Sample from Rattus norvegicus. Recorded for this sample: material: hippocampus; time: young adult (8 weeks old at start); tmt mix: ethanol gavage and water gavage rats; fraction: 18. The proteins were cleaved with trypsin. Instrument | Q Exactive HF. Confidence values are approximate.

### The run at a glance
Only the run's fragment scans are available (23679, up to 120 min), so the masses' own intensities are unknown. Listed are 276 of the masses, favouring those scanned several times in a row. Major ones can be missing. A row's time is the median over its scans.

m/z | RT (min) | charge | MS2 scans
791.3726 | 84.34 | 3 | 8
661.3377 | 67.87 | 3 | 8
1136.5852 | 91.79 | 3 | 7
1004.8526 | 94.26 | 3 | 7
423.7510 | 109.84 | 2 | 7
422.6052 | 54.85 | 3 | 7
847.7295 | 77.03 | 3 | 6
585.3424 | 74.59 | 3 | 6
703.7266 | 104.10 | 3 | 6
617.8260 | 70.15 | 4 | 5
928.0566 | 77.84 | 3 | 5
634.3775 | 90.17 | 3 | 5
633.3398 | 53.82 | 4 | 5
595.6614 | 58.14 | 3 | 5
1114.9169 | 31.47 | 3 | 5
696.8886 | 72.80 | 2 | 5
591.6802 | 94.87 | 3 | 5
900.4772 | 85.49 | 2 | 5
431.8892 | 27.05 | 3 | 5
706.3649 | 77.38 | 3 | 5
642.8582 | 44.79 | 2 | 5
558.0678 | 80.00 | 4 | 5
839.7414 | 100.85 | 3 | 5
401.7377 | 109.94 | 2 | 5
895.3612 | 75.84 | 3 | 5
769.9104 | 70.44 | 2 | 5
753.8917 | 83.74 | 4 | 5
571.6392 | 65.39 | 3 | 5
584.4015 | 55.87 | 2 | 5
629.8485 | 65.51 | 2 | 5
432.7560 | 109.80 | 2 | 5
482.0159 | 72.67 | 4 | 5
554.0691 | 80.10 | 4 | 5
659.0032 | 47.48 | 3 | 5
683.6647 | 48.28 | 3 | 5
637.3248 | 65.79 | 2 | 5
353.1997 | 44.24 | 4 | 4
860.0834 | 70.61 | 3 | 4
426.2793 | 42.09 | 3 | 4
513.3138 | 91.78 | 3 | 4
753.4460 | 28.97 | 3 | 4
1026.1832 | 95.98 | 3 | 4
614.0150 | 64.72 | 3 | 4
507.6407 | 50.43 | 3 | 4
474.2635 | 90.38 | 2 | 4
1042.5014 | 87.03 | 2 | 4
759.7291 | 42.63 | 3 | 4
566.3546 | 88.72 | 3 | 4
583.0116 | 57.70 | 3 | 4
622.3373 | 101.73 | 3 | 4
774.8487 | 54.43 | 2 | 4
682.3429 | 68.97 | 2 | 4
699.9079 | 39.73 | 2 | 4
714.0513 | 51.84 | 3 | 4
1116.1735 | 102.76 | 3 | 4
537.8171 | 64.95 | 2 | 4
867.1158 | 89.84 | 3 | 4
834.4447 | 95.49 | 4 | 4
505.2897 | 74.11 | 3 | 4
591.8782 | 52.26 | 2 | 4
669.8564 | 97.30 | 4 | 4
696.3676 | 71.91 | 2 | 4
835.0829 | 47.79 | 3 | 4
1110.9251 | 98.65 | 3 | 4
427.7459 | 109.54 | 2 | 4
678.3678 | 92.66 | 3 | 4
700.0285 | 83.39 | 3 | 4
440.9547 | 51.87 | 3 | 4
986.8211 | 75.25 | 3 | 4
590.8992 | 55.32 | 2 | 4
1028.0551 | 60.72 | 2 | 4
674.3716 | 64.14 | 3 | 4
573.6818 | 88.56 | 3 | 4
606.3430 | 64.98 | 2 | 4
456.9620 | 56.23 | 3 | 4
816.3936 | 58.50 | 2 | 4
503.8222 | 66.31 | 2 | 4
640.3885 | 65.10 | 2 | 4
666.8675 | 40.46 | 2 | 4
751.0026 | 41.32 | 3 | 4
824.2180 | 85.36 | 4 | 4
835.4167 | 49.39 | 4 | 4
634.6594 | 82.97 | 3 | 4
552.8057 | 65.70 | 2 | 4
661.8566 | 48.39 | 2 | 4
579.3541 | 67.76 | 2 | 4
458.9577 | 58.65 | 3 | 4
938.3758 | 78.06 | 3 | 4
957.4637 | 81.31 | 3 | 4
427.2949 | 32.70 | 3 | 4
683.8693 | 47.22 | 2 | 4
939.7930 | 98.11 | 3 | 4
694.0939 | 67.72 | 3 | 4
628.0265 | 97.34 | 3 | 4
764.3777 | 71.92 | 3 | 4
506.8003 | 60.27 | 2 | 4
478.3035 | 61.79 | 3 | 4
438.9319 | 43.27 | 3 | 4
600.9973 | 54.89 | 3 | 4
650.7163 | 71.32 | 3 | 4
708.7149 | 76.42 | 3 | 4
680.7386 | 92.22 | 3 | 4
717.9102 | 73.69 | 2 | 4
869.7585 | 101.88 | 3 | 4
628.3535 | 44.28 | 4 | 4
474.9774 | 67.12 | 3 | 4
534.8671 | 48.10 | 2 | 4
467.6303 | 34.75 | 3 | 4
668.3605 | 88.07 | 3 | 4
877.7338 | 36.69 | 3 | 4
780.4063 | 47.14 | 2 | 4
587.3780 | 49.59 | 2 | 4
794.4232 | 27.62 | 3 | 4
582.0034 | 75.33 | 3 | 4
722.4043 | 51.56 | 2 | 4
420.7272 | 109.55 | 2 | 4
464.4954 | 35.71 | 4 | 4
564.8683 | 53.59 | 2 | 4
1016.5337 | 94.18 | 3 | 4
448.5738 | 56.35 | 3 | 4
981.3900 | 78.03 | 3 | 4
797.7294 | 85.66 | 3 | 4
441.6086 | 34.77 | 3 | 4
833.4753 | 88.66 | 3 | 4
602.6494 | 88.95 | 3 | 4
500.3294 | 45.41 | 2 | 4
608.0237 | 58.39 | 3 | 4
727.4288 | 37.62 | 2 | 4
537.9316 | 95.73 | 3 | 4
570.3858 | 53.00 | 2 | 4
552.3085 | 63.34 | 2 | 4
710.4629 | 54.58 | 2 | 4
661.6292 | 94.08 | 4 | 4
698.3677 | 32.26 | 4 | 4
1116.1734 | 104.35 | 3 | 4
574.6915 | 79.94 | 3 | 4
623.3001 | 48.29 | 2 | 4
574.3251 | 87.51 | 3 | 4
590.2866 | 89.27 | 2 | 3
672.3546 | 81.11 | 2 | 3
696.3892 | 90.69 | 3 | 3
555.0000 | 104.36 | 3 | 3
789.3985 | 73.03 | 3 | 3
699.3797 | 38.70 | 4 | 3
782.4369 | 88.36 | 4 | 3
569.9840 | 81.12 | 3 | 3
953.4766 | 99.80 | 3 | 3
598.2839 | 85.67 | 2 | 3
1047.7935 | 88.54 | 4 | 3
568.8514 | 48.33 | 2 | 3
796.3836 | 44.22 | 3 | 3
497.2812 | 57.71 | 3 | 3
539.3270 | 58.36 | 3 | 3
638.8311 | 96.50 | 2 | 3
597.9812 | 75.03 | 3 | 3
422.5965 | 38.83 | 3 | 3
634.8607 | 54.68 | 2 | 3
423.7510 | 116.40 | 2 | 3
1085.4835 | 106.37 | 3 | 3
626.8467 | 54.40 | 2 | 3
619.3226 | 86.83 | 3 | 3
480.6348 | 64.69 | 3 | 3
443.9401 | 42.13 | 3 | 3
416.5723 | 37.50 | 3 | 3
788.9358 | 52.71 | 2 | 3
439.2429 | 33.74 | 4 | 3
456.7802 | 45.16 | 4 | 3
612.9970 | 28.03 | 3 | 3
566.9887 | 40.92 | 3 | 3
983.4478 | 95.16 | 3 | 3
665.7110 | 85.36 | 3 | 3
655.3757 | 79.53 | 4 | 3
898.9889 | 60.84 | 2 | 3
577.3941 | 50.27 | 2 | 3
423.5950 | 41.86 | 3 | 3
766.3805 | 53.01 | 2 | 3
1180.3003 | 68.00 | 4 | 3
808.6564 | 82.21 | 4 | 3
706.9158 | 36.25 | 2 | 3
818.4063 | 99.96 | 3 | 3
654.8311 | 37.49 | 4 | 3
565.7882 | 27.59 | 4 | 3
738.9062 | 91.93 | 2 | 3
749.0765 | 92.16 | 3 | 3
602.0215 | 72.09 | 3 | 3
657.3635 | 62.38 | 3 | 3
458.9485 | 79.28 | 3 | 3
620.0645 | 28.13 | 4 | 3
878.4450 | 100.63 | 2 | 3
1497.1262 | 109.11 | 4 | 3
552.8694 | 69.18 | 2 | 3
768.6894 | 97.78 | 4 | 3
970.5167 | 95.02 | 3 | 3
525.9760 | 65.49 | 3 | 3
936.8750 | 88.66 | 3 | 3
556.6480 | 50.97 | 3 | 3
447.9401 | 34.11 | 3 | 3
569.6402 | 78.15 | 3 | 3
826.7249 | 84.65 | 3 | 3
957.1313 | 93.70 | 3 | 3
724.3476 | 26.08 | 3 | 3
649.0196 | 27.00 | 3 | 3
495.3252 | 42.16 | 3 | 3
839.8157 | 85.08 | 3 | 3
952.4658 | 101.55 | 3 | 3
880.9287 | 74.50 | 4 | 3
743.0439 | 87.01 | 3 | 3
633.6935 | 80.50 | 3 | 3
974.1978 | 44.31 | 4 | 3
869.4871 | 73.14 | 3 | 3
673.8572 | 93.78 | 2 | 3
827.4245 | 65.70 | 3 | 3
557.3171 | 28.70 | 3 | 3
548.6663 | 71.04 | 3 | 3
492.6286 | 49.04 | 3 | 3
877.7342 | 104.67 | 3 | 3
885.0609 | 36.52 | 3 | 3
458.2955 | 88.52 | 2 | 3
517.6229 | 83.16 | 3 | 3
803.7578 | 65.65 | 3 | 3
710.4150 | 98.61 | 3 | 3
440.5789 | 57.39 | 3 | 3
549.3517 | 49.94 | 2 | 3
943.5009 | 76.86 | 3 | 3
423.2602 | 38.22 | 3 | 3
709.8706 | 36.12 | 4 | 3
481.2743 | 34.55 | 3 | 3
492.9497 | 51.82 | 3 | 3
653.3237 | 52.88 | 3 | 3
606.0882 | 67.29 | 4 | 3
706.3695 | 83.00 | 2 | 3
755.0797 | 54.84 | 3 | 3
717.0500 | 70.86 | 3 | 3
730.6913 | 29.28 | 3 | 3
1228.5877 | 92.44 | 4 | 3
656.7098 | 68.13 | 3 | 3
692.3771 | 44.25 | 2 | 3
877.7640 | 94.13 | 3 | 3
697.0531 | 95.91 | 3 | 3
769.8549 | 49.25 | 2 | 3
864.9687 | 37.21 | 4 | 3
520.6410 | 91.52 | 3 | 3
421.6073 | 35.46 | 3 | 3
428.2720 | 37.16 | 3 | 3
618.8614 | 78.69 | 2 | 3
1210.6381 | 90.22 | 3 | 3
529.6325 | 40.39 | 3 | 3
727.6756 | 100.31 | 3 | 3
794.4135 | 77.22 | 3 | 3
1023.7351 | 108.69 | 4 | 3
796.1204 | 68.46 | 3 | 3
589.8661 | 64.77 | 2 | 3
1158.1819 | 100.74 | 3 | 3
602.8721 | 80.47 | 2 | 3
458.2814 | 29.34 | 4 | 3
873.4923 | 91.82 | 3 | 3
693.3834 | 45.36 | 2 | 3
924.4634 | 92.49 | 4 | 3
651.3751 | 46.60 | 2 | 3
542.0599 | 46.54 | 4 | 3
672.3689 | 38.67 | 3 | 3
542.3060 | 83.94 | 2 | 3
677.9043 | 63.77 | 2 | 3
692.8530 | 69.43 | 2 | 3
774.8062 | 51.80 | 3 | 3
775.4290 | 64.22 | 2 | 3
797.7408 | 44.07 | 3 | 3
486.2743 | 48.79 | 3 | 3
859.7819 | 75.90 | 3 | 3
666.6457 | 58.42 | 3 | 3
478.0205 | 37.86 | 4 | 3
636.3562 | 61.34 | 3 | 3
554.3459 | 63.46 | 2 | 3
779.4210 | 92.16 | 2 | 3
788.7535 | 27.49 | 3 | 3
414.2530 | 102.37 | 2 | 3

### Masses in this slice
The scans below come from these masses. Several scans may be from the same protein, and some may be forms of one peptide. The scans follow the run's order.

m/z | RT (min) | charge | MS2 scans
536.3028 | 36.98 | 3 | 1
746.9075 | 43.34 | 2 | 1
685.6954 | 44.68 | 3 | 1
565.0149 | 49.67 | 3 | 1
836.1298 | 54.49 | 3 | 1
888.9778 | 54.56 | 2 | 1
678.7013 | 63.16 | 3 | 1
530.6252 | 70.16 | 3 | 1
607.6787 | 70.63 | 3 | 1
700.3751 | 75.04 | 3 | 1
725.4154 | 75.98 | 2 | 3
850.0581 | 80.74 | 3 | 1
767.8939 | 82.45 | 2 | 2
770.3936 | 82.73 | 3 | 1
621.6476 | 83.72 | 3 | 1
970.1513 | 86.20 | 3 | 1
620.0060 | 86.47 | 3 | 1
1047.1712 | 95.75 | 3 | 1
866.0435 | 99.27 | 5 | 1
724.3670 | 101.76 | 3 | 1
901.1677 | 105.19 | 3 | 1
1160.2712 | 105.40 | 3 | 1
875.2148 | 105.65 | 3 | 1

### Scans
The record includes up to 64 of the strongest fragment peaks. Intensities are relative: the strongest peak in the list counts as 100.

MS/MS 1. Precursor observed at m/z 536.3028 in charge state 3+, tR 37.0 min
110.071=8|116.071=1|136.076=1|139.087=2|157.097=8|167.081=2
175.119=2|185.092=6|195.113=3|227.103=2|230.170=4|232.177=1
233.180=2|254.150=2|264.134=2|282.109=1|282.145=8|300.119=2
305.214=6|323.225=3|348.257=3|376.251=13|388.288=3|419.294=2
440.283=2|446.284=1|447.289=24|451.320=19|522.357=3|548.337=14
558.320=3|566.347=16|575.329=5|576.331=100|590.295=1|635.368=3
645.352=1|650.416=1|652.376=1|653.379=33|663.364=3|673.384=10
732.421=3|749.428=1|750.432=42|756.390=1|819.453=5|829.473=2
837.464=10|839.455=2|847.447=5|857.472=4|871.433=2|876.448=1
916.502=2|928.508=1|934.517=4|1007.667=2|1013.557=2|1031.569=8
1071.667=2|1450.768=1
Annotation: 451.32 [y1 +K[TMTpro]], 566.35 [y2 +D], 653.38 [y3 +S], 750.43 [y4 +P], 837.46 [y5 +S], 934.52 [y6 +P], 1031.57 [y7 +P], 376.25 [b1 +[TMTpro]-A], 447.29 [b2 +A], 576.33 [b3 +E], 673.38 [b4 +P], 857.47 [b6 +PS], 635.37 [y3-H2O], 732.42 [y4-H2O], 819.45 [y5-H2O], 916.50 [y6-H2O], 1013.56 [y7-H2O], 558.32 [b3-H2O], 839.46 [b6-H2O], 348.26 [a1], 419.29 [a2], 548.34 [a3], 829.47 [a6], 157.10 [int(PS-CO)], 167.08 [int(PS-H2O)], 185.09 [int(PS)], 195.11 [int(PP)], 227.10 [int(EP)], 264.13 [int(PPS-H2O)], 282.11 [int(PSD-H2O)], 282.15 [int(PPS)], 300.12 [int(PSD)], 305.21 [intact tag]
Peptide call: [TMTpro]-AAEPPSPSDK[TMTpro] (0.99)
Source protein: ATP-dependent RNA helicase SUPV3L1, mitochondrial (Supv3l1, Q5EBA1)

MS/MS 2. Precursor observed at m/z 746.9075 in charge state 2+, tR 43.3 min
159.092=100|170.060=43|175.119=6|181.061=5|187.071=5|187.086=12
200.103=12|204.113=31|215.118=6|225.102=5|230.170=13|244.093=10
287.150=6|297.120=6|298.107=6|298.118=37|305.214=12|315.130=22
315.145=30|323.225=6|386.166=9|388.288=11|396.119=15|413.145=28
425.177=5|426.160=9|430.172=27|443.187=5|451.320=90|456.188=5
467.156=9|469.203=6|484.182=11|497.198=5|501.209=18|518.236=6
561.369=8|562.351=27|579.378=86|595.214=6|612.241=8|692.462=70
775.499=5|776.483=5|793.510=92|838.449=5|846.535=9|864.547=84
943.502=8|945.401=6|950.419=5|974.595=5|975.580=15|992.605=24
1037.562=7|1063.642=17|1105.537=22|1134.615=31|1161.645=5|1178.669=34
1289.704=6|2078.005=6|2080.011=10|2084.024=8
Annotation: 451.32 [y1 +K[TMTpro]], 579.38 [y2 +Q], 692.46 [y3 +L], 793.51 [y4 +T], 864.55 [y5 +A], 992.61 [y6 +Q], 1063.64 [y7 +A], 1178.67 [y8 +D], 315.15 [b2 +WQ], 430.17 [b3 +D], 501.21 [b4 +A], 561.37 [y2-H2O], 562.35 [y2-NH3], 775.50 [y4-H2O], 776.48 [y4-NH3], 846.54 [y5-H2O], 974.60 [y6-H2O], 975.58 [y6-NH3], 1161.65 [y8-NH3], 1289.70 [y9-NH3], 298.12 [b2-NH3], 413.15 [b3-NH3], 484.18 [b4-NH3], 612.24 [b5-NH3], 287.15 [a2], 187.07 [int(DA)], 200.10 [int(AQ)], 244.09 [int(QD)], 315.13 [int(QDA)], 386.17 [int(DAQA)], 443.19 [int(QDAQ)], 159.09 [immonium W], 305.21 [intact tag]
Peptide call: WQDAQATLQK[TMTpro] (0.99)
Source protein: Sorting nexin-1 (Snx1, Q99N27)

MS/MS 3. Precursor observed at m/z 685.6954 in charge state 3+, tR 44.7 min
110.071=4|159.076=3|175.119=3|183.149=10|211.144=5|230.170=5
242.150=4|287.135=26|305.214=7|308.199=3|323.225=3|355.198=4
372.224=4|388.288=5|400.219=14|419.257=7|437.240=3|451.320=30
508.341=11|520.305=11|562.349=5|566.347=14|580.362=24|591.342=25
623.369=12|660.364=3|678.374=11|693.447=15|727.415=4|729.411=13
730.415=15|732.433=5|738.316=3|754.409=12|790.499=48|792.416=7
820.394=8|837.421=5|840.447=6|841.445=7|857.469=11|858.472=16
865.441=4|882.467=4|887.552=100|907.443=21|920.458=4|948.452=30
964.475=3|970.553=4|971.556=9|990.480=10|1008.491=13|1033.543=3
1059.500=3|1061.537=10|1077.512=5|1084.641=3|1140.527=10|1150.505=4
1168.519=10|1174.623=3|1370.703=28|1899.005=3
Annotation: 451.32 [y1 +K[TMTpro]], 580.36 [y2 +E], 693.45 [y3 +L], 790.50 [y4 +P], 887.55 [y5 +P], 419.26 [b1 +[TMTpro]-N], 520.31 [b2 +T], 591.34 [b3 +A], 678.37 [b4 +S], 792.42 [b5 +N], 907.44 [b6 +D], 1008.49 [b7 +T], 1168.52 [b8 +C[Carbamidomethyl]], 562.35 [y2-H2O], 660.36 [b4-H2O], 990.48 [b7-H2O], 1150.51 [b8-H2O], 1140.53 [a8], 159.08 [int(AS)], 183.15 [int(PL-CO)], 211.14 [int(PL)], 308.20 [int(PPL)], 437.24 [int(PPLE)], 305.21 [intact tag]
Peptide call: [TMTpro]-NTASNDTC[Carbamidomethyl]PPLEK[TMTpro] (0.99)
Source protein: Junctophilin (Jph1, A6JF93)

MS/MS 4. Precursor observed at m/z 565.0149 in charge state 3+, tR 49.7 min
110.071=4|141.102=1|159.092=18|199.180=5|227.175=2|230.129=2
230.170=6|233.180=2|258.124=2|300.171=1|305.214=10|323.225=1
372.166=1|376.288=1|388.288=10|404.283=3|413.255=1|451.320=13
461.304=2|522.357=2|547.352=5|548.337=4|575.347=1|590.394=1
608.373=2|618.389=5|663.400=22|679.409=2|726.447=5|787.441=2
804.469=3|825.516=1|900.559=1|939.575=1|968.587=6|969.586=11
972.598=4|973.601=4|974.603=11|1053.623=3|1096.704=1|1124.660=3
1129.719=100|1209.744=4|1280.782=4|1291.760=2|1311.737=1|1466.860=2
Annotation: 451.32 [y1 +K[TMTpro]], 663.40 [y3 +PD], 1209.74 [y5 +NK[TMTpro]], 1280.78 [y6 +A], 1466.86 [y7 +W], 227.18 [b2 +LL], 413.26 [b3 +W], 548.34 [y2-H2O], 199.18 [a2], 372.17 [int(WAN)], 618.39 [int(ANK[TMTpro])], 804.47 [int(WANK[TMTpro])], 159.09 [immonium W], 305.21 [intact tag]
Peptide call: LLWANK[TMTpro]PDK[TMTpro] (0.99)
Source protein: Sorting nexin-1 (Snx1, Q99N27)

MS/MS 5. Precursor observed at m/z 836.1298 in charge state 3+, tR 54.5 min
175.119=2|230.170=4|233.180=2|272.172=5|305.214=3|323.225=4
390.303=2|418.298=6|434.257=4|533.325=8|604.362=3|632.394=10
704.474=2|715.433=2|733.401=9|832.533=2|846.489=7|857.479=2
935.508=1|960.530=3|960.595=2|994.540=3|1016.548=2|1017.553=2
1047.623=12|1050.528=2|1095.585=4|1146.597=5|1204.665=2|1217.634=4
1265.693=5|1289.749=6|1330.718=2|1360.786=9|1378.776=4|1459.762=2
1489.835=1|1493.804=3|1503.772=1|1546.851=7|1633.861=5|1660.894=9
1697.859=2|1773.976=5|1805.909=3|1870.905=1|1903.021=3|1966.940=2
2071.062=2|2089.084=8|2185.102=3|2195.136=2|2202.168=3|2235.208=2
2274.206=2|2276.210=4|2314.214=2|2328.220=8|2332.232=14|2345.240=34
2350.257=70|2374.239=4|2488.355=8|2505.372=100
Annotation: 175.12 [y1 +R], 272.17 [y2 +P], 704.47 [y3 +K[TMTpro]], 832.53 [y4 +Q], 960.60 [y5 +Q], 1047.62 [y6 +S], 1289.75 [y8 +LE], 1360.79 [y9 +A], 1489.84 [y10 +E], 1546.85 [y11 +G], 1660.89 [y12 +N], 1773.98 [y13 +I], 1903.02 [y14 +E], 2089.08 [y16 +GE], 418.30 [b1 +[TMTpro]-L], 604.36 [b3 +GE], 733.40 [b4 +E], 846.49 [b5 +I], 960.53 [b6 +N], 1017.55 [b7 +G], 1146.60 [b8 +E], 1217.63 [b9 +A], 1330.72 [b10 +L], 1459.76 [b11 +E], 2235.21 [b15], 2071.06 [y16-H2O], 390.30 [a1], 305.21 [intact tag]
Peptide call: [TMTpro]-LGEEINGEALESQQK[TMTpro]PR (0.99)
Source protein: Exonuclease 3'-5' domain-containing protein 2 (Exd2, B2GUW4)

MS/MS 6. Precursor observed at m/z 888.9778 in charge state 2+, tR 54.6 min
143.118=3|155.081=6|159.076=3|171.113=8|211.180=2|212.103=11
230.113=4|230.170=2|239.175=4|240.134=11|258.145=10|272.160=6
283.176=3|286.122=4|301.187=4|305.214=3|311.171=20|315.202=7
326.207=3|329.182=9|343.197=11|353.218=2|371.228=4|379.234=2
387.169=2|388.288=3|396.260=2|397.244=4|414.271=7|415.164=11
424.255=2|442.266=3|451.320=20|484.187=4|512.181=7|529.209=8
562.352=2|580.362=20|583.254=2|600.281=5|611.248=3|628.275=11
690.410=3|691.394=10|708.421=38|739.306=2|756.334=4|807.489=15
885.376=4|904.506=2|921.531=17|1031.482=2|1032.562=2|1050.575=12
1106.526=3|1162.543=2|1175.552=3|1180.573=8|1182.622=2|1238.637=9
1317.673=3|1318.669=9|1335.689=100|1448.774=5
Annotation: 451.32 [y1 +K[TMTpro]], 580.36 [y2 +E], 708.42 [y3 +Q], 807.49 [y4 +V], 921.53 [y5 +N], 1050.58 [y6 +E], 1238.64 [y8 +GM], 1335.69 [y9 +P], 1448.77 [y10 +L], 171.11 [b2 +VA], 258.15 [b3 +S], 329.18 [b4 +A], 442.27 [b5 +L], 562.35 [y2-H2O], 690.41 [y3-H2O], 691.39 [y3-NH3], 904.51 [y5-NH3], 1032.56 [y6-H2O], 1317.67 [y9-H2O], 1318.67 [y9-NH3], 240.13 [b3-H2O], 311.17 [b4-H2O], 424.26 [b5-H2O], 1180.57 [b12-NH3], 143.12 [a2], 301.19 [a4], 414.27 [a5], 155.08 [int(PG)], 159.08 [int(AS)], 212.10 [int(ASA-H2O)], 230.11 [int(ASA)], 272.16 [int(SAL)], 286.12 [int(PGM)], 343.20 [int(ASAL)], 415.16 [int(PGME)], 529.21 [int(PGMEN)], 628.28 [int(PGMENV)], 305.21 [intact tag]
Peptide call: VASALPGMENVQEK[TMTpro] (0.99)
Source protein: a variant or close relative of Ras-related protein Rab-6A (Rab6a, Q9WVB1)

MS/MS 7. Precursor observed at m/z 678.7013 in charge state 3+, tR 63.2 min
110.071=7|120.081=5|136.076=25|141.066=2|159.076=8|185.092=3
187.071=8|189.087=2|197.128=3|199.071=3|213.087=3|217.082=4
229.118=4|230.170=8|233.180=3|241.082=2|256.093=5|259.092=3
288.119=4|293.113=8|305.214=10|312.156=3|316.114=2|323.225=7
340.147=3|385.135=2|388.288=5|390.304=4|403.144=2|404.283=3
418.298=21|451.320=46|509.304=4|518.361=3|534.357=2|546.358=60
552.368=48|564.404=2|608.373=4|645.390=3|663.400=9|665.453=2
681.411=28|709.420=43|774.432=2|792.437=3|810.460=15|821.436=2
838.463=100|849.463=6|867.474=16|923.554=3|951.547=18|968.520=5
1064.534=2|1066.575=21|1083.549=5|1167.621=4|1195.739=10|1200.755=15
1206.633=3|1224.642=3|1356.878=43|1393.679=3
Annotation: 451.32 [y1 +K[TMTpro]], 552.37 [y2 +T], 681.41 [y3 +E], 810.46 [y4 +E], 867.47 [y5 +G], 968.52 [y6 +T], 1083.55 [y7 +D], 418.30 [b1 +[TMTpro]-L], 546.36 [b2 +Q], 709.42 [b3 +Y], 838.46 [b4 +E], 951.55 [b5 +I], 1066.58 [b6 +D], 1167.62 [b7 +T], 1224.64 [b8 +G], 534.36 [y2-H2O], 663.40 [y3-H2O], 792.44 [y4-H2O], 849.46 [y5-H2O], 821.44 [b4-NH3], 1206.63 [b8-H2O], 390.30 [a1], 518.36 [a2], 923.55 [a5], 141.07 [int(TG-H2O)], 159.08 [int(TG)], 187.07 [int(GE)], 189.09 [int(DT-CO)], 199.07 [int(DT-H2O)], 217.08 [int(DT)], 229.12 [int(ID)], 241.08 [int(EE-H2O)], 259.09 [int(EE)], 288.12 [int(TGE)], 293.11 [int(YE)], 316.11 [int(GEE)], 403.14 [int(DTGE)], 136.08 [immonium Y], 305.21 [intact tag]
Peptide call: [TMTpro]-LQYEIDTGEETK[TMTpro] (0.99)
Source protein: Heat shock 70 kDa protein 14 (Hspa14, Q6AYB4)

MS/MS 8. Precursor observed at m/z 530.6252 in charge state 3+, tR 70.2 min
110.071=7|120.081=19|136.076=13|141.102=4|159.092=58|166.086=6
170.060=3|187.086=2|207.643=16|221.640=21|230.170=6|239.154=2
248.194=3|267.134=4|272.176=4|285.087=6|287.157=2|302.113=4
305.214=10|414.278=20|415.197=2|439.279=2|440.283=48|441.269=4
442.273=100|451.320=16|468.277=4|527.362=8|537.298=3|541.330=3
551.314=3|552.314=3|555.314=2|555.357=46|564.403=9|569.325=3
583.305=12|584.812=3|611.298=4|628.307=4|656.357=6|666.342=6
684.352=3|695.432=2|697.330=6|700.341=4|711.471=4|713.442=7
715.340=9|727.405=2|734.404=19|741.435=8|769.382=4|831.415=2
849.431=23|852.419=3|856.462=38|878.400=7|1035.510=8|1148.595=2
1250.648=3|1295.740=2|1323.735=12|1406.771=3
Annotation: 451.32 [y1 +K[TMTpro]], 564.40 [y2 +L], 711.47 [y3 +F], 468.28 [b1 +[TMTpro]-Y], 628.31 [b2 +C[Carbamidomethyl]], 715.34 [b3 +S], 878.40 [b4 +Y], 697.33 [b3-H2O], 440.28 [a1], 120.08 [immonium F], 136.08 [immonium Y], 305.21 [intact tag]
Peptide call: [TMTpro]-YC[Carbamidomethyl]SYFLK[TMTpro] as its M+1 isotope (0.80)
Source protein: CCR4-NOT transcription complex, subunit 4 (Cnot4, A0ABZ3NNF0), if the peptide is right

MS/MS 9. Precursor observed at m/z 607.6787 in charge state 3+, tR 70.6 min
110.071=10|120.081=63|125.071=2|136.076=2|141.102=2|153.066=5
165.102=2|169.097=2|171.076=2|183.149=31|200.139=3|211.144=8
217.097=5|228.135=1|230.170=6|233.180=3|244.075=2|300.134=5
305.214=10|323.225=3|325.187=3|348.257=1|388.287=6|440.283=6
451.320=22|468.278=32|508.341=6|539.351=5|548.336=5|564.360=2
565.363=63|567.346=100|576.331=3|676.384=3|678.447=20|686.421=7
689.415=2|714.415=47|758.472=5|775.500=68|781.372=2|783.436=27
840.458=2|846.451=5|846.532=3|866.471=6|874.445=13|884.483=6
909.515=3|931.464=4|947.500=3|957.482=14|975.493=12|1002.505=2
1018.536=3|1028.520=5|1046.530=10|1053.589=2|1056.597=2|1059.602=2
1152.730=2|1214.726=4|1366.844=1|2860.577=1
Annotation: 451.32 [y1 +K[TMTpro]], 565.36 [y2 +N], 678.45 [y3 +I], 775.50 [y4 +P], 846.53 [y5 +A], 468.28 [b1 +[TMTpro]-Y], 567.35 [b2 +V], 714.42 [b3 +F], 874.45 [b4 +C[Carbamidomethyl]], 975.49 [b5 +T], 1046.53 [b6 +A], 548.34 [y2-NH3], 758.47 [y4-NH3], 957.48 [b5-H2O], 1028.52 [b6-H2O], 440.28 [a1], 539.35 [a2], 686.42 [a3], 846.45 [a4], 947.50 [a5], 1018.54 [a6], 141.10 [int(AP-CO)], 169.10 [int(AP)], 183.15 [int(PI-CO)], 200.14 [int(IN-CO)], 211.14 [int(PI)], 228.14 [int(IN)], 325.19 [int(PIN)], 120.08 [immonium F], 136.08 [immonium Y], 305.21 [intact tag]
Peptide call: [TMTpro]-YVFC[Carbamidomethyl]TAPINK[TMTpro] (0.99)
Source protein: ATP-dependent RNA helicase SUPV3L1, mitochondrial (Supv3l1, Q5EBA1)

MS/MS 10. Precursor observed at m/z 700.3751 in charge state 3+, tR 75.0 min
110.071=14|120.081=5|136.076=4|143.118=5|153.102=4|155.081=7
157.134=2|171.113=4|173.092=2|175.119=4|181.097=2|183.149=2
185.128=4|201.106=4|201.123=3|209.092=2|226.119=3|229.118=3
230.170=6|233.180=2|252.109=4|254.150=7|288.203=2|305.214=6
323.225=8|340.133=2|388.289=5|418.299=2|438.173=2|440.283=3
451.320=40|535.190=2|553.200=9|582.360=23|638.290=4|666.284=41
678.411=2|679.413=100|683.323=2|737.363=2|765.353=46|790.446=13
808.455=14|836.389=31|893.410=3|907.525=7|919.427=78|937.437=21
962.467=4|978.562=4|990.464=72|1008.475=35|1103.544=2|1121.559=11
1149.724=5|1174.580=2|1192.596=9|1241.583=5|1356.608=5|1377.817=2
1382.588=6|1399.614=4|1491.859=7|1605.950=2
Annotation: 451.32 [y1 +K[TMTpro]], 582.36 [y2 +M], 679.41 [y3 +P], 808.46 [y4 +E], 907.53 [y5 +V], 978.56 [y6 +A], 252.11 [b2 +HN], 438.17 [b4 +AD], 553.20 [b5 +D], 666.28 [b6 +I], 765.35 [b7 +V], 836.39 [b8 +A], 937.44 [b9 +T], 1008.48 [b10 +A], 1121.56 [b11 +L], 1192.60 [b12 +A], 790.45 [y4-H2O], 535.19 [b5-H2O], 919.43 [b9-H2O], 990.46 [b10-H2O], 1103.54 [b11-H2O], 1174.58 [b12-H2O], 638.29 [a6], 737.36 [a7], 143.12 [int(VA-CO)], 155.08 [int(AT-H2O)], 157.13 [int(AL-CO)], 171.11 [int(VA)], 173.09 [int(AT)], 185.13 [int(AL)], 201.12 [int(DI-CO)], 229.12 [int(DI)], 110.07 [immonium H], 305.21 [intact tag]
Peptide call: HNADDIVATALAVEPMK[TMTpro] (0.99)
Source protein: Disco-interacting protein 2 homolog C (Dip2c, D3ZZB0)

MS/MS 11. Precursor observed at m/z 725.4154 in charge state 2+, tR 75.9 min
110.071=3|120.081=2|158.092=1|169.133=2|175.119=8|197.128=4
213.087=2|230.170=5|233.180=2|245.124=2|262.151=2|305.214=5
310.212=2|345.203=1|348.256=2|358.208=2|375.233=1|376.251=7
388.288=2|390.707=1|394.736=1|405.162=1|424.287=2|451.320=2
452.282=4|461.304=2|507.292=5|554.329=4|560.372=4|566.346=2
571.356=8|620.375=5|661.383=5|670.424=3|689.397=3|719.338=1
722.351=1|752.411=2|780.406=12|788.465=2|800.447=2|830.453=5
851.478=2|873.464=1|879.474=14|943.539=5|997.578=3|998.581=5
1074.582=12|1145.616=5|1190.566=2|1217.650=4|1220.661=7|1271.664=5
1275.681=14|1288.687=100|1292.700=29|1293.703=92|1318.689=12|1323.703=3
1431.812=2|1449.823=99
Annotation: 175.12 [y1 +R], 262.15 [y2 +S], 375.23 [y3 +I], 571.36 [y5 +PV], 670.42 [y6 +V], 830.45 [y7 +C[Carbamidomethyl]], 943.54 [y8 +L], 1074.58 [y9 +M], 376.25 [b1 +[TMTpro]-A], 507.29 [b2 +M], 620.38 [b3 +L], 780.41 [b4 +C[Carbamidomethyl]], 879.47 [b5 +V], 158.09 [y1-NH3], 245.12 [y2-NH3], 358.21 [y3-NH3], 554.33 [y5-NH3], 348.26 [a1], 752.41 [a4], 851.48 [a5], 1449.82 [prec], 305.21 [intact tag]
Peptide call: [TMTpro]-AMLC[Carbamidomethyl]VPVISR (0.99)
Source protein: cGMP-dependent 3',5'-cyclic phosphodiesterase (Pde2a, Q01062)

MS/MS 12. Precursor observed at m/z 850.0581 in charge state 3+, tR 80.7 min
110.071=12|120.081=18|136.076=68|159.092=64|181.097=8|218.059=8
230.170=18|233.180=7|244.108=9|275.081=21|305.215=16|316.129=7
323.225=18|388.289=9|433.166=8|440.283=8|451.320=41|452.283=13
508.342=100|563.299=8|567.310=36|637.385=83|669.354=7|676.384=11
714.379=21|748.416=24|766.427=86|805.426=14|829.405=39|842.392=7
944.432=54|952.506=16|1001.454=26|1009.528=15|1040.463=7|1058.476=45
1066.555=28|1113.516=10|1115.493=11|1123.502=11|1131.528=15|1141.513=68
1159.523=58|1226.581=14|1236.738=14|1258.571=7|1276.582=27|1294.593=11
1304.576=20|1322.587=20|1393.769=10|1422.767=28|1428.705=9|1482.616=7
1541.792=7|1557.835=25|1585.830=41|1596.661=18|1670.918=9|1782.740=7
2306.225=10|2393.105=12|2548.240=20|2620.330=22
Annotation: 451.32 [y1 +K[TMTpro]], 508.34 [y2 +G], 637.39 [y3 +E], 766.43 [y4 +E], 952.51 [y5 +W], 1009.53 [y6 +G], 1066.56 [y7 +G], 1226.58 [y8 +C[Carbamidomethyl]], 452.28 [b1 +[TMTpro]-F], 567.31 [b2 +D], 714.38 [b3 +F], 829.41 [b4 +D], 944.43 [b5 +D], 1001.45 [b6 +G], 1058.48 [b7 +G], 1159.52 [b8 +T], 1322.59 [b9 +Y], 1482.62 [b10 +C[Carbamidomethyl]], 1596.66 [b12 +GG], 1782.74 [b13 +W], 748.42 [y4-H2O], 1040.46 [b7-H2O], 1141.51 [b8-H2O], 1304.58 [b9-H2O], 1131.53 [a8], 1294.59 [a9], 218.06 [int(C[Carbamidomethyl]G)], 244.11 [int(GW)], 275.08 [int(C[Carbamidomethyl]GG)], 316.13 [int(WE)], 120.08 [immonium F], 136.08 [immonium Y], 159.09 [immonium W], 305.22 [intact tag]
Peptide call: [TMTpro]-FDFDDGGTYC[Carbamidomethyl]GGWEEGK[TMTpro] (0.99)
Source protein: Junctophilin (Jph1, A6JF93)

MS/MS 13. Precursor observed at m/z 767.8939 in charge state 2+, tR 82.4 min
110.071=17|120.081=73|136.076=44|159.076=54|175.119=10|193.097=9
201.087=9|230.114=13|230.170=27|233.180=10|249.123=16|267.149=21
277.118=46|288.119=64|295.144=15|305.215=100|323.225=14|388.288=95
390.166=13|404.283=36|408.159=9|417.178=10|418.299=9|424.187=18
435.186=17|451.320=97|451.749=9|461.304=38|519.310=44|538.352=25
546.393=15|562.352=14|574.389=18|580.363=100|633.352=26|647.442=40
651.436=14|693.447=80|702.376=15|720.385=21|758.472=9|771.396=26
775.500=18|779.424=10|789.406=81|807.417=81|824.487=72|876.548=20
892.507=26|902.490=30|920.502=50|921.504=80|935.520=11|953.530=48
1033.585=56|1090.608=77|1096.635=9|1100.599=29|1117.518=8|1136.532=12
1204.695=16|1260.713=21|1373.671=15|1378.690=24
Annotation: 451.32 [y1 +K[TMTpro]], 580.36 [y2 +E], 693.45 [y3 +L], 824.49 [y4 +M], 953.53 [y5 +E], 1100.60 [y6 +F], 159.08 [b2 +SA], 288.12 [b3 +E], 435.19 [b4 +F], 562.35 [y2-H2O], 935.52 [y5-H2O], 417.18 [b4-H2O], 408.16 [int(FEM)], 424.19 [int(EFF)], 120.08 [immonium F], 305.22 [intact tag]
Peptide call: SAEFFEMLEK[TMTpro] (0.99)
Source protein: RAP1 GTPase activating protein 2 (Rap1gap2, A0A8I6AMZ1)

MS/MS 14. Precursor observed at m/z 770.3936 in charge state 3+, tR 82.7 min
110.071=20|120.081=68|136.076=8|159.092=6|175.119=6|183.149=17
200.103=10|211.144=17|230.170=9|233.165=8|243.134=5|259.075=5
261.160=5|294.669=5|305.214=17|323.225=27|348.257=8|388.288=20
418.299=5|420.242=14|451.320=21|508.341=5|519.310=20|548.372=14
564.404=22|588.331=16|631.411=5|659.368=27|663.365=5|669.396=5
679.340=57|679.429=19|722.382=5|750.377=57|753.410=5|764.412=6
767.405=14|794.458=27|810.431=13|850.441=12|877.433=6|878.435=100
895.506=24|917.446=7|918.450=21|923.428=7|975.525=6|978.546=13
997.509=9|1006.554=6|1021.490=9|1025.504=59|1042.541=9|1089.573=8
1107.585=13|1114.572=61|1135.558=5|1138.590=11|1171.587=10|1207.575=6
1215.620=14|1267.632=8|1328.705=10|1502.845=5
Annotation: 564.40 [y2 +K[TMTpro]L], 679.43 [y3 +D], 794.46 [y4 +D], 895.51 [y5 +T], 1042.54 [y6 +M[Oxidation]], 1171.59 [y7 +E], 420.24 [b1 +[TMTpro]-D], 519.31 [b2 +V], 679.34 [b3 +C[Carbamidomethyl]], 750.38 [b4 +A], 878.44 [b5 +Q], 1025.50 [b6 +F], 1138.59 [b7 +L], 1267.63 [b8 +E], 978.55 [y6-CH4SO], 1107.59 [y7-CH4SO], 722.38 [a4], 850.44 [a5], 997.51 [a6], 200.10 [int(AQ)], 233.17 [int(FL-CO)], 243.13 [int(LE)], 261.16 [int(FL)], 663.37 [int(DDK[TMTpro])], 764.41 [int(TDDK[TMTpro])], 120.08 [immonium F], 305.21 [intact tag]
Peptide call: [TMTpro]-DVC[Carbamidomethyl]AQFLEM[Oxidation]TDDK[TMTpro]L (0.99)
Source protein: WD repeat domain phosphoinositide-interacting protein 3 (Wdr45b, Q2MCP5)

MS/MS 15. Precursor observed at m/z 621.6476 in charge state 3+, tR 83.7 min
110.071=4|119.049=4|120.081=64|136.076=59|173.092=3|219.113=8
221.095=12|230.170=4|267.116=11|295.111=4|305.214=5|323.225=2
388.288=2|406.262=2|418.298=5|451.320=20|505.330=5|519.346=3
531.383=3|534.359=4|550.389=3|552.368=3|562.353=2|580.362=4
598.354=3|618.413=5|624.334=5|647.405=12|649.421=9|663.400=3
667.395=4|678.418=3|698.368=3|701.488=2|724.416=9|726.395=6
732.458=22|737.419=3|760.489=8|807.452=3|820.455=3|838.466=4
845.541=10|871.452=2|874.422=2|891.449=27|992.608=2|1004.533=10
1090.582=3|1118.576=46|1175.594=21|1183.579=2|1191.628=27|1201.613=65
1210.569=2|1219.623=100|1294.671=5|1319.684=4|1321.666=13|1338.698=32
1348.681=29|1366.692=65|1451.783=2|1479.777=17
Annotation: 221.10 [y2 +MA], 891.45 [b5], 1004.53 [b6 +I], 1118.58 [b7 +N], 1219.62 [b8 +T], 1366.69 [b9 +F], 1479.78 [b10 +I], 874.42 [b5-NH3], 1201.61 [b8-H2O], 1348.68 [b9-H2O], 1090.58 [a7], 1191.63 [a8], 1338.70 [a9], 1451.78 [a10], 267.12 [int(YM-CO)], 295.11 [int(YM)], 120.08 [immonium F], 136.08 [immonium Y], 305.21 [intact tag]
Peptide call: [TMTpro]-RDEADINTFIYMA (0.99)
Source protein: Cullin-5 (Cul5, Q9JJ31)

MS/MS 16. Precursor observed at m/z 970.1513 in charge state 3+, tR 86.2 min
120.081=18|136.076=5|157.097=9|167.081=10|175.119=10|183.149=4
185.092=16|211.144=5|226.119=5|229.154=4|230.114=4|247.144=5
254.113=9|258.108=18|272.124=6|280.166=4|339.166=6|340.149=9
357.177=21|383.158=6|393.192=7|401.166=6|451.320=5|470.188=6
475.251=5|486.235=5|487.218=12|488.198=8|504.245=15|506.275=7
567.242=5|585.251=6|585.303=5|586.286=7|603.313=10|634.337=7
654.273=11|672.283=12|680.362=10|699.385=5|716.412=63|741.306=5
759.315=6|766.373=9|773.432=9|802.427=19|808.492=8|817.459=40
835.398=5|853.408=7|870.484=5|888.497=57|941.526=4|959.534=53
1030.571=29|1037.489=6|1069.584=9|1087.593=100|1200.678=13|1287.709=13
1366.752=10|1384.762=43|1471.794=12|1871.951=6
Annotation: 175.12 [y1 +R], 393.19 [y3 +MS], 506.28 [y4 +I], 716.41 [y6 +PI], 817.46 [y7 +T], 888.50 [y8 +A], 959.53 [y9 +A], 1030.57 [y10 +A], 1087.59 [y11 +G], 1200.68 [y12 +L], 1287.71 [y13 +S], 1384.76 [y14 +P], 1471.79 [y15 +S], 1871.95 [y19], 258.11 [b2 +QE], 357.18 [b3 +V], 504.25 [b4 +F], 603.31 [b5 +V], 766.37 [b6 +Y], 853.41 [b7 +S], 1037.49 [b9 +PS], 699.39 [y6-NH3], 870.48 [y8-H2O], 941.53 [y9-H2O], 1069.58 [y11-H2O], 1366.75 [y14-H2O], 339.17 [b3-H2O], 340.15 [b3-NH3], 486.24 [b4-H2O], 487.22 [b4-NH3], 585.30 [b5-H2O], 586.29 [b5-NH3], 835.40 [b7-H2O], 230.11 [a2], 157.10 [int(SP-CO)], 167.08 [int(SP-H2O)], 183.15 [int(PI-CO)], 185.09 [int(SP)], 211.14 [int(PI)], 247.14 [int(VF)], 254.11 [int(SPS-H2O)], 272.12 [int(SPS)], 401.17 [int(PSSE)], 488.20 [int(PSSES)], 585.25 [int(PSPSSE)], 120.08 [immonium F], 136.08 [immonium Y]
Peptide call: QEVFVYSPSPSSESPSLGAAATPIIMSR (0.99)
Source protein: RAP1 GTPase activating protein 2 (Rap1gap2, A0A8I6AMZ1)

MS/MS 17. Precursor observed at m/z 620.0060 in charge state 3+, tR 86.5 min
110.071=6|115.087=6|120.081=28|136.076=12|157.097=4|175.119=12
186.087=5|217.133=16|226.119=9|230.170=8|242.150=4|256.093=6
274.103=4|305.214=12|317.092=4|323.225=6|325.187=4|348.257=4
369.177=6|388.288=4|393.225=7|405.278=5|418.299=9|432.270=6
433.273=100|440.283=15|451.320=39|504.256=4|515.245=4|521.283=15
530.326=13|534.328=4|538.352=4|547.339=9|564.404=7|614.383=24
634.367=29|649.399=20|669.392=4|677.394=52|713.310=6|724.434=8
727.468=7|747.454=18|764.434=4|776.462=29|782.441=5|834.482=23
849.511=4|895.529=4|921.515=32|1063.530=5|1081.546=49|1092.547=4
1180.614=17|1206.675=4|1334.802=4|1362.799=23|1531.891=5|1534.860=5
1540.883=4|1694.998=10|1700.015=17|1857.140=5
Annotation: 175.12 [y1 +R], 393.23 [y3 +FA], 521.28 [y4 +Q], 634.37 [y5 +L], 747.45 [y6 +L], 834.48 [y7 +S], 921.52 [y8 +S], 1081.55 [y9 +C[Carbamidomethyl]], 1180.61 [y10 +V], 433.27 [b1 +[TMTpro]-Q], 530.33 [b2 +P], 677.39 [b3 +F], 776.46 [b4 +V], 504.26 [y4-NH3], 1063.53 [y9-H2O], 1092.55 [b7-H2O], 405.28 [a1], 649.40 [a3], 242.15 [int(LQ)], 120.08 [immonium F], 305.21 [intact tag]
Peptide call: [TMTpro]-QPFVC[Carbamidomethyl]SSLLQFAR as its M+1 isotope (0.99)
Source protein: ATP-dependent RNA helicase SUPV3L1, mitochondrial (Supv3l1, Q5EBA1)

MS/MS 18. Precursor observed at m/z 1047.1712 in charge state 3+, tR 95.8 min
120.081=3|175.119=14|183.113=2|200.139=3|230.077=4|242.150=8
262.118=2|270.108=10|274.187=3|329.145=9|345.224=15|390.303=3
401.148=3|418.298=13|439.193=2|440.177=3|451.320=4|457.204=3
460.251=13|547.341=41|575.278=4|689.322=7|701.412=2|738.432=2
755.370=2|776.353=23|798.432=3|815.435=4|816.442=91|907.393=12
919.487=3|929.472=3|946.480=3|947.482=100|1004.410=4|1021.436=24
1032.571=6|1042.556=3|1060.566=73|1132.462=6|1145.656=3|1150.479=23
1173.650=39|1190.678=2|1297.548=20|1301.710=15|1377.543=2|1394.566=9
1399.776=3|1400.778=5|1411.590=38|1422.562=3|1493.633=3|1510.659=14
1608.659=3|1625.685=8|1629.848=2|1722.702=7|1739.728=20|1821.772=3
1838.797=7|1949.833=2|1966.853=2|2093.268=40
Annotation: 175.12 [y1 +R], 274.19 [y2 +V], 345.22 [y3 +A], 460.25 [y4 +D], 575.28 [y5 +D], 689.32 [y6 +N], 776.35 [y7 +S], 907.39 [y8 +M], 1021.44 [y9 +N], 1150.48 [y10 +E], 1297.55 [y11 +F], 1411.59 [y12 +N], 1510.66 [y13 +V], 1625.69 [y14 +D], 1739.73 [y15 +N], 1838.80 [y16 +V], 1966.85 [y17 +Q], 418.30 [b1 +[TMTpro]-I], 547.34 [b2 +E], 701.41 [b4 +PG], 816.44 [b5 +D], 947.48 [b6 +M], 1060.57 [b7 +L], 1173.65 [b8 +L], 1301.71 [b9 +Q], 1400.78 [b10 +V], 1629.85 [b12 +ND], 1004.41 [y9-NH3], 1132.46 [y10-H2O], 1394.57 [y12-NH3], 1493.63 [y13-NH3], 1608.66 [y14-NH3], 1722.70 [y15-NH3], 1821.77 [y16-NH3], 1949.83 [y17-NH3], 798.43 [b5-H2O], 929.47 [b6-H2O], 1042.56 [b7-H2O], 390.30 [a1], 919.49 [a6], 1032.57 [a7], 1145.66 [a8], 230.08 [int(ND)], 242.15 [int(LQ)], 262.12 [int(NF)], 270.11 [int(PGD)], 329.15 [int(VND)], 401.15 [int(PGDM)], 457.20 [int(QVND)], 120.08 [immonium F]
Peptide call: [TMTpro]-IEPGDMLLQVNDVNFENMSNDDAVR (0.99)
Source protein: Segment polarity protein dishevelled homolog DVL-1 (Dvl1, Q9WVB9)

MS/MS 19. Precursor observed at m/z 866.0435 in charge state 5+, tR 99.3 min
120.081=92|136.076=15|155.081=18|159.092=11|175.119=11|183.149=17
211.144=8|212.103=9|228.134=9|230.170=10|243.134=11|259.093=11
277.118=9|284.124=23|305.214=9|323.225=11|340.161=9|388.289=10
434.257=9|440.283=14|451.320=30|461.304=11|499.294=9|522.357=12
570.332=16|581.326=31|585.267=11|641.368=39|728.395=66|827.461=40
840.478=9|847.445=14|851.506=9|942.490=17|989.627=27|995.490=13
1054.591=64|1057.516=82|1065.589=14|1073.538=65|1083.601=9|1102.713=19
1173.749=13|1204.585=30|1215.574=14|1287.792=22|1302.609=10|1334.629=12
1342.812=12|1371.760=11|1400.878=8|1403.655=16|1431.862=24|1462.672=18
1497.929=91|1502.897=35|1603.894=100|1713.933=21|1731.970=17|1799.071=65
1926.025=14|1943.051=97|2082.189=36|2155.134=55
Annotation: 175.12 [y1 +R], 847.45 [y8], 1073.54 [y10 +PE], 434.26 [b1 +[TMTpro]-E], 581.33 [b2 +F], 728.40 [b3 +F], 827.46 [b4 +V], 942.49 [b5 +D], 1057.52 [b6 +D], 1204.59 [b7 +F], 1462.67 [b9 +EE], 1713.93 [y13-NH3], 284.12 [int(PEG)], 340.16 [int(PNQ)], 120.08 [immonium F], 305.21 [intact tag]
Peptide call: [TMTpro]-EFFVDDFEELLEVQQPDPNQPK[TMTpro]PEGAQMLATR (0.90)
Source protein: Disco-interacting protein 2 homolog C (Dip2c, D3ZZB0)

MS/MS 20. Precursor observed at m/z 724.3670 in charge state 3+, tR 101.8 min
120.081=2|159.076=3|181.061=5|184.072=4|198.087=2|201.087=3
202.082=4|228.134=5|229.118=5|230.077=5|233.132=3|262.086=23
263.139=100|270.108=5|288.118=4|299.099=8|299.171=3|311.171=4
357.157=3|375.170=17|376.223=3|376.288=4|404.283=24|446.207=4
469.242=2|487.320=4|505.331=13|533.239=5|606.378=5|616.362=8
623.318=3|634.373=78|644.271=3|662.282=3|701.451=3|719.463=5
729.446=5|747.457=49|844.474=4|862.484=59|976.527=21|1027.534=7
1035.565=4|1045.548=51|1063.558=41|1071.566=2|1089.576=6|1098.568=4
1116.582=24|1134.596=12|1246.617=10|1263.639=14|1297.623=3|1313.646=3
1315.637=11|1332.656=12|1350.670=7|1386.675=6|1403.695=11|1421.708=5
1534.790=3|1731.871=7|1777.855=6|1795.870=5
Annotation: 263.14 [y2 +PF], 376.22 [y3 +L], 404.28 [b1 +[TMTpro]-V], 505.33 [b2 +T], 634.37 [b3 +E], 747.46 [b4 +I], 862.48 [b5 +D], 976.53 [b6 +N], 1063.56 [b7 +S], 1134.60 [b8 +A], 1263.64 [b9 +E], 1350.67 [b10 +S], 1421.71 [b11 +A], 1534.79 [b12 +I], 1795.87 [b14 +NM[Oxidation]], 487.32 [b2-H2O], 616.36 [b3-H2O], 729.45 [b4-H2O], 844.47 [b5-H2O], 1045.55 [b7-H2O], 1116.58 [b8-H2O], 1246.62 [b9-NH3], 1332.66 [b10-H2O], 1403.70 [b11-H2O], 1731.87 [b14-CH4SO], 1777.86 [b14-H2O], 376.29 [a1], 606.38 [a3], 719.46 [a4], 1035.57 [a7], 159.08 [int(SA)], 184.07 [int(NS-H2O)], 201.09 [int(AE)], 202.08 [int(NS)], 228.13 [int(IN)], 229.12 [int(ID)], 230.08 [int(DN)], 262.09 [int(NM[Oxidation])], 270.11 [int(SAE-H2O)], 288.12 [int(SAE)], 299.17 [int(AIN)], 375.17 [int(INM[Oxidation])], 446.21 [int(AINM[Oxidation])], 120.08 [immonium F]
Peptide call: [TMTpro]-VTEIDNSAESAINM[Oxidation]LPF (0.99)
Source protein: Wolframin ER transmembrane glycoprotein (Wfs1, E9PT53)

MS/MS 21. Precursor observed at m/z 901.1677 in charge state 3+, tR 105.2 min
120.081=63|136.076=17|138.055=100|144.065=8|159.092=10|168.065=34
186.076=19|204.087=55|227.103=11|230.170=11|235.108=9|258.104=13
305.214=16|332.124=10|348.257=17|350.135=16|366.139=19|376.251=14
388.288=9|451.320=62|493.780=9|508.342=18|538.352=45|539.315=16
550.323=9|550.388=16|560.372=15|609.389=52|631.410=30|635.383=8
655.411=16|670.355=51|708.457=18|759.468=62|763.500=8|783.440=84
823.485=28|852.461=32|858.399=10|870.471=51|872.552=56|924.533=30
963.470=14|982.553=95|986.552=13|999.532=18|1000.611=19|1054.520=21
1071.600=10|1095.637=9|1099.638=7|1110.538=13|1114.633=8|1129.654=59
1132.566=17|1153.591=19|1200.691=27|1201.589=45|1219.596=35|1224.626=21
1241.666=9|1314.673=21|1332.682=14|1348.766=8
Annotation: 451.32 [y1 +K[TMTpro]], 508.34 [y2 +G], 655.41 [y3 +F], 982.55 [y6 +PTE], 1095.64 [y7 +I], 376.25 [b1 +[TMTpro]-A], 560.37 [b3 +AL], 631.41 [b4 +A], 759.47 [b5 +Q], 872.55 [b6 +L], 1000.61 [b7 +Q], 1129.65 [b8 +E], 1200.69 [b9 +A], 539.32 [y7-H2O²⁺], 348.26 [a1], 120.08 [immonium F], 305.21 [intact tag]
Peptide call: [TMTpro]-AALAQLQEAFQMIPTEFGK[TMTpro] (0.99)
Source protein: Perilipin 4 (Plin4, M0R7S5)

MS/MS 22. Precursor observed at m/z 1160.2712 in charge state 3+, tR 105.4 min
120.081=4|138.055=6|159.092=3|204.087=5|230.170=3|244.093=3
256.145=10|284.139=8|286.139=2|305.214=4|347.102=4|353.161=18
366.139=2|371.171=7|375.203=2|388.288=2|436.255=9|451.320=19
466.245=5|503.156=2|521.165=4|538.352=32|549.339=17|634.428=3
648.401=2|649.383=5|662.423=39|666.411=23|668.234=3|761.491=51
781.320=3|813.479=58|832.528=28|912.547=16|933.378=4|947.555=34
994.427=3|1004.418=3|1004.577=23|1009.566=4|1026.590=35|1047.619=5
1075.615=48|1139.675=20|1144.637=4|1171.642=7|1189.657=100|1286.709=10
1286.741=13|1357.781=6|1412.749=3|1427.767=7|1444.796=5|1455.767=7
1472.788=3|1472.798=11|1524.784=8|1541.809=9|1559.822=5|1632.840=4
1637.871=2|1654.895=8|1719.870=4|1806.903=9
Annotation: 451.32 [y1 +K[TMTpro]], 538.35 [y2 +S], 666.41 [y3 +Q], 813.48 [y4 +F], 912.55 [y5 +V], 1026.59 [y6 +N], 1139.68 [y7 +L], 1286.74 [y8 +F], 1357.78 [y9 +A], 1472.80 [y10 +D], 1632.84 [y11 +C[Carbamidomethyl]], 1719.87 [y12 +S], 1806.90 [y13 +S], 436.26 [b1 +[TMTpro]-M], 549.34 [b2 +L], 662.42 [b3 +I], 761.49 [b4 +V], 832.53 [b5 +A], 947.56 [b6 +D], 1004.58 [b7 +G], 1075.62 [b8 +A], 1189.66 [b9 +N], 1286.71 [b10 +P], 1472.79 [b11 +W], 1559.82 [b12 +S], 648.40 [y3-H2O], 649.38 [y3-NH3], 1009.57 [y6-NH3], 1171.64 [b9-H2O], 1455.77 [b11-NH3], 1541.81 [b12-H2O], 1654.90 [b13-H2O], 634.43 [a3], 1047.62 [a8], 1444.80 [a11], 244.09 [int(ADG)], 256.15 [int(PW-CO)], 284.14 [int(PW)], 286.14 [int(VAD)], 347.10 [int(C[Carbamidomethyl]DA)], 353.16 [int(PWS-H2O)], 371.17 [int(PWS)], 375.20 [int(FLN)], 120.08 [immonium F], 159.09 [immonium W], 305.21 [intact tag]
Peptide call: [TMTpro]-MLIVADGANPWSISSC[Carbamidomethyl]DAFLNVFQSK[TMTpro] (0.99)
Source protein: Disco-interacting protein 2 homolog C (Dip2c, D3ZZB0)

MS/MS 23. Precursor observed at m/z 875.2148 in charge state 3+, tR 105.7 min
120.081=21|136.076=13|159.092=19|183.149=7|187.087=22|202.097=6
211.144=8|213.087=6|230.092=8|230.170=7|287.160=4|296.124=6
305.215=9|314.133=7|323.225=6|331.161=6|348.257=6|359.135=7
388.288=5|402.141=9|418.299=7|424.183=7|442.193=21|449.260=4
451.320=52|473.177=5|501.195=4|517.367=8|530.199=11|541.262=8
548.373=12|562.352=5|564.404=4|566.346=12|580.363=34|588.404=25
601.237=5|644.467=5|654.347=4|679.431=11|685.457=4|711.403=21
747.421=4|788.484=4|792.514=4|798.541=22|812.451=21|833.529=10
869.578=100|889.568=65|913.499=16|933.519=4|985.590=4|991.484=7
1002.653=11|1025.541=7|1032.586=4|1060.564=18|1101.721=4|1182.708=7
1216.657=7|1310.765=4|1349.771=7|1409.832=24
Annotation: 451.32 [y1 +K[TMTpro]], 566.35 [y2 +D], 679.43 [y3 +L], 792.51 [y4 +L], 889.57 [y5 +P], 1002.65 [y6 +I], 1101.72 [y7 +V], 418.30 [b1 +[TMTpro]-L], 517.37 [b2 +V], 588.40 [b3 +A], 685.46 [b4 +P], 798.54 [b5 +L], 869.58 [b6 +A], 1182.71 [b9 +PDT], 1310.77 [b10 +Q], 1409.83 [b11 +V], 183.15 [int(PL-CO)], 211.14 [int(PL)], 213.09 [int(PD)], 296.12 [int(PDT-H2O)], 314.13 [int(PDT)], 442.19 [int(PDTQ)], 541.26 [int(PDTQV)], 654.35 [int(PDTQVL)], 305.22 [intact tag]
Peptide call: [TMTpro]-LVAPLAPDTQVLVIPLLDK[TMTpro] (0.99)
Source protein: cGMP-dependent 3',5'-cyclic phosphodiesterase (Pde2a, Q01062)

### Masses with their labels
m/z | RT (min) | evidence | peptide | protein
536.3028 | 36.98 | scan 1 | [TMTpro]-AAEPPSPSDK[TMTpro] | Supv3l1
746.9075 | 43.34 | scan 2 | WQDAQATLQK[TMTpro] | Snx1
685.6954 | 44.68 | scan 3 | [TMTpro]-NTASNDTC[Carbamidomethyl]PPLEK[TMTpro] | Jph1
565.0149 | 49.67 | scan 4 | LLWANK[TMTpro]PDK[TMTpro] | Snx1
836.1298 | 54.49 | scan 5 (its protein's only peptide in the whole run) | [TMTpro]-LGEEINGEALESQQK[TMTpro]PR | Exd2 (rests on one peptide)
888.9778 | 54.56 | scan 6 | VASALPGMENVQEK[TMTpro] | a variant or close relative of Rab6a
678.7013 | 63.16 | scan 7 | [TMTpro]-LQYEIDTGEETK[TMTpro] | Hspa14
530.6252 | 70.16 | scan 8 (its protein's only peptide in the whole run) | [TMTpro]-YC[Carbamidomethyl]SYFLK[TMTpro] as its M+1 isotope (uncertain) | Cnot4, if the peptide is right (rests on one peptide)
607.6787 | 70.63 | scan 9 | [TMTpro]-YVFC[Carbamidomethyl]TAPINK[TMTpro] | Supv3l1
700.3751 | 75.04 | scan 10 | HNADDIVATALAVEPMK[TMTpro] | Dip2c
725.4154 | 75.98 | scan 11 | [TMTpro]-AMLC[Carbamidomethyl]VPVISR | Pde2a
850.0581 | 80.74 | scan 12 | [TMTpro]-FDFDDGGTYC[Carbamidomethyl]GGWEEGK[TMTpro] | Jph1
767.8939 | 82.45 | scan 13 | SAEFFEMLEK[TMTpro] | Rap1gap2
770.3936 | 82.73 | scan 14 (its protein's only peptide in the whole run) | [TMTpro]-DVC[Carbamidomethyl]AQFLEM[Oxidation]TDDK[TMTpro]L | Wdr45b (rests on one peptide)
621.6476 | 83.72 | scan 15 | [TMTpro]-RDEADINTFIYMA | Cul5
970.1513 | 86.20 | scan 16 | QEVFVYSPSPSSESPSLGAAATPIIMSR | Rap1gap2
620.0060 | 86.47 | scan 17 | [TMTpro]-QPFVC[Carbamidomethyl]SSLLQFAR as its M+1 isotope | Supv3l1
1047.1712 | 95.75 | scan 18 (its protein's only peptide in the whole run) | [TMTpro]-IEPGDMLLQVNDVNFENMSNDDAVR | Dvl1 (rests on one peptide)
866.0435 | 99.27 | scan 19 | [TMTpro]-EFFVDDFEELLEVQQPDPNQPK[TMTpro]PEGAQMLATR | Dip2c
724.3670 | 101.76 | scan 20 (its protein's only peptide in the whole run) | [TMTpro]-VTEIDNSAESAINM[Oxidation]LPF | Wfs1 (rests on one peptide)
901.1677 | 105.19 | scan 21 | [TMTpro]-AALAQLQEAFQMIPTEFGK[TMTpro] | Plin4
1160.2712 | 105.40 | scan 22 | [TMTpro]-MLIVADGANPWSISSC[Carbamidomethyl]DAFLNVFQSK[TMTpro] | Dip2c
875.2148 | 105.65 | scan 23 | [TMTpro]-LVAPLAPDTQVLVIPLLDK[TMTpro] | Pde2a

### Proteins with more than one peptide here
- Scans 1, 9 and 17: 3 peptides of ATP-dependent RNA helicase SUPV3L1, mitochondrial (Supv3l1, Q5EBA1). These scans cover residues 572-581, 583-595 and 717-726 of its 776 residues.
- Scans 2 and 4: 2 peptides of Sorting nexin-1 (Snx1, Q99N27). These scans cover residues 420-429 and 437-445 of its 522 residues.
- Scans 3 and 12: 2 peptides of Junctophilin (Jph1, A6JF93). These scans cover residues 6-22 and 618-630 of its 660 residues.
- Scans 10, 19 and 22: 3 peptides of Disco-interacting protein 2 homolog C (Dip2c, D3ZZB0). These scans cover residues 331-362, 672-697 and 860-876 of its 1616 residues.
- Scans 11 and 23: 2 peptides of cGMP-dependent 3',5'-cyclic phosphodiesterase (Pde2a, Q01062). These scans cover residues 126-144 and 317-326 of its 928 residues.
- Scans 13 and 16: 2 peptides of RAP1 GTPase activating protein 2 (Rap1gap2, A0A8I6AMZ1). These scans cover residues 133-142 and 750-777 of its 808 residues.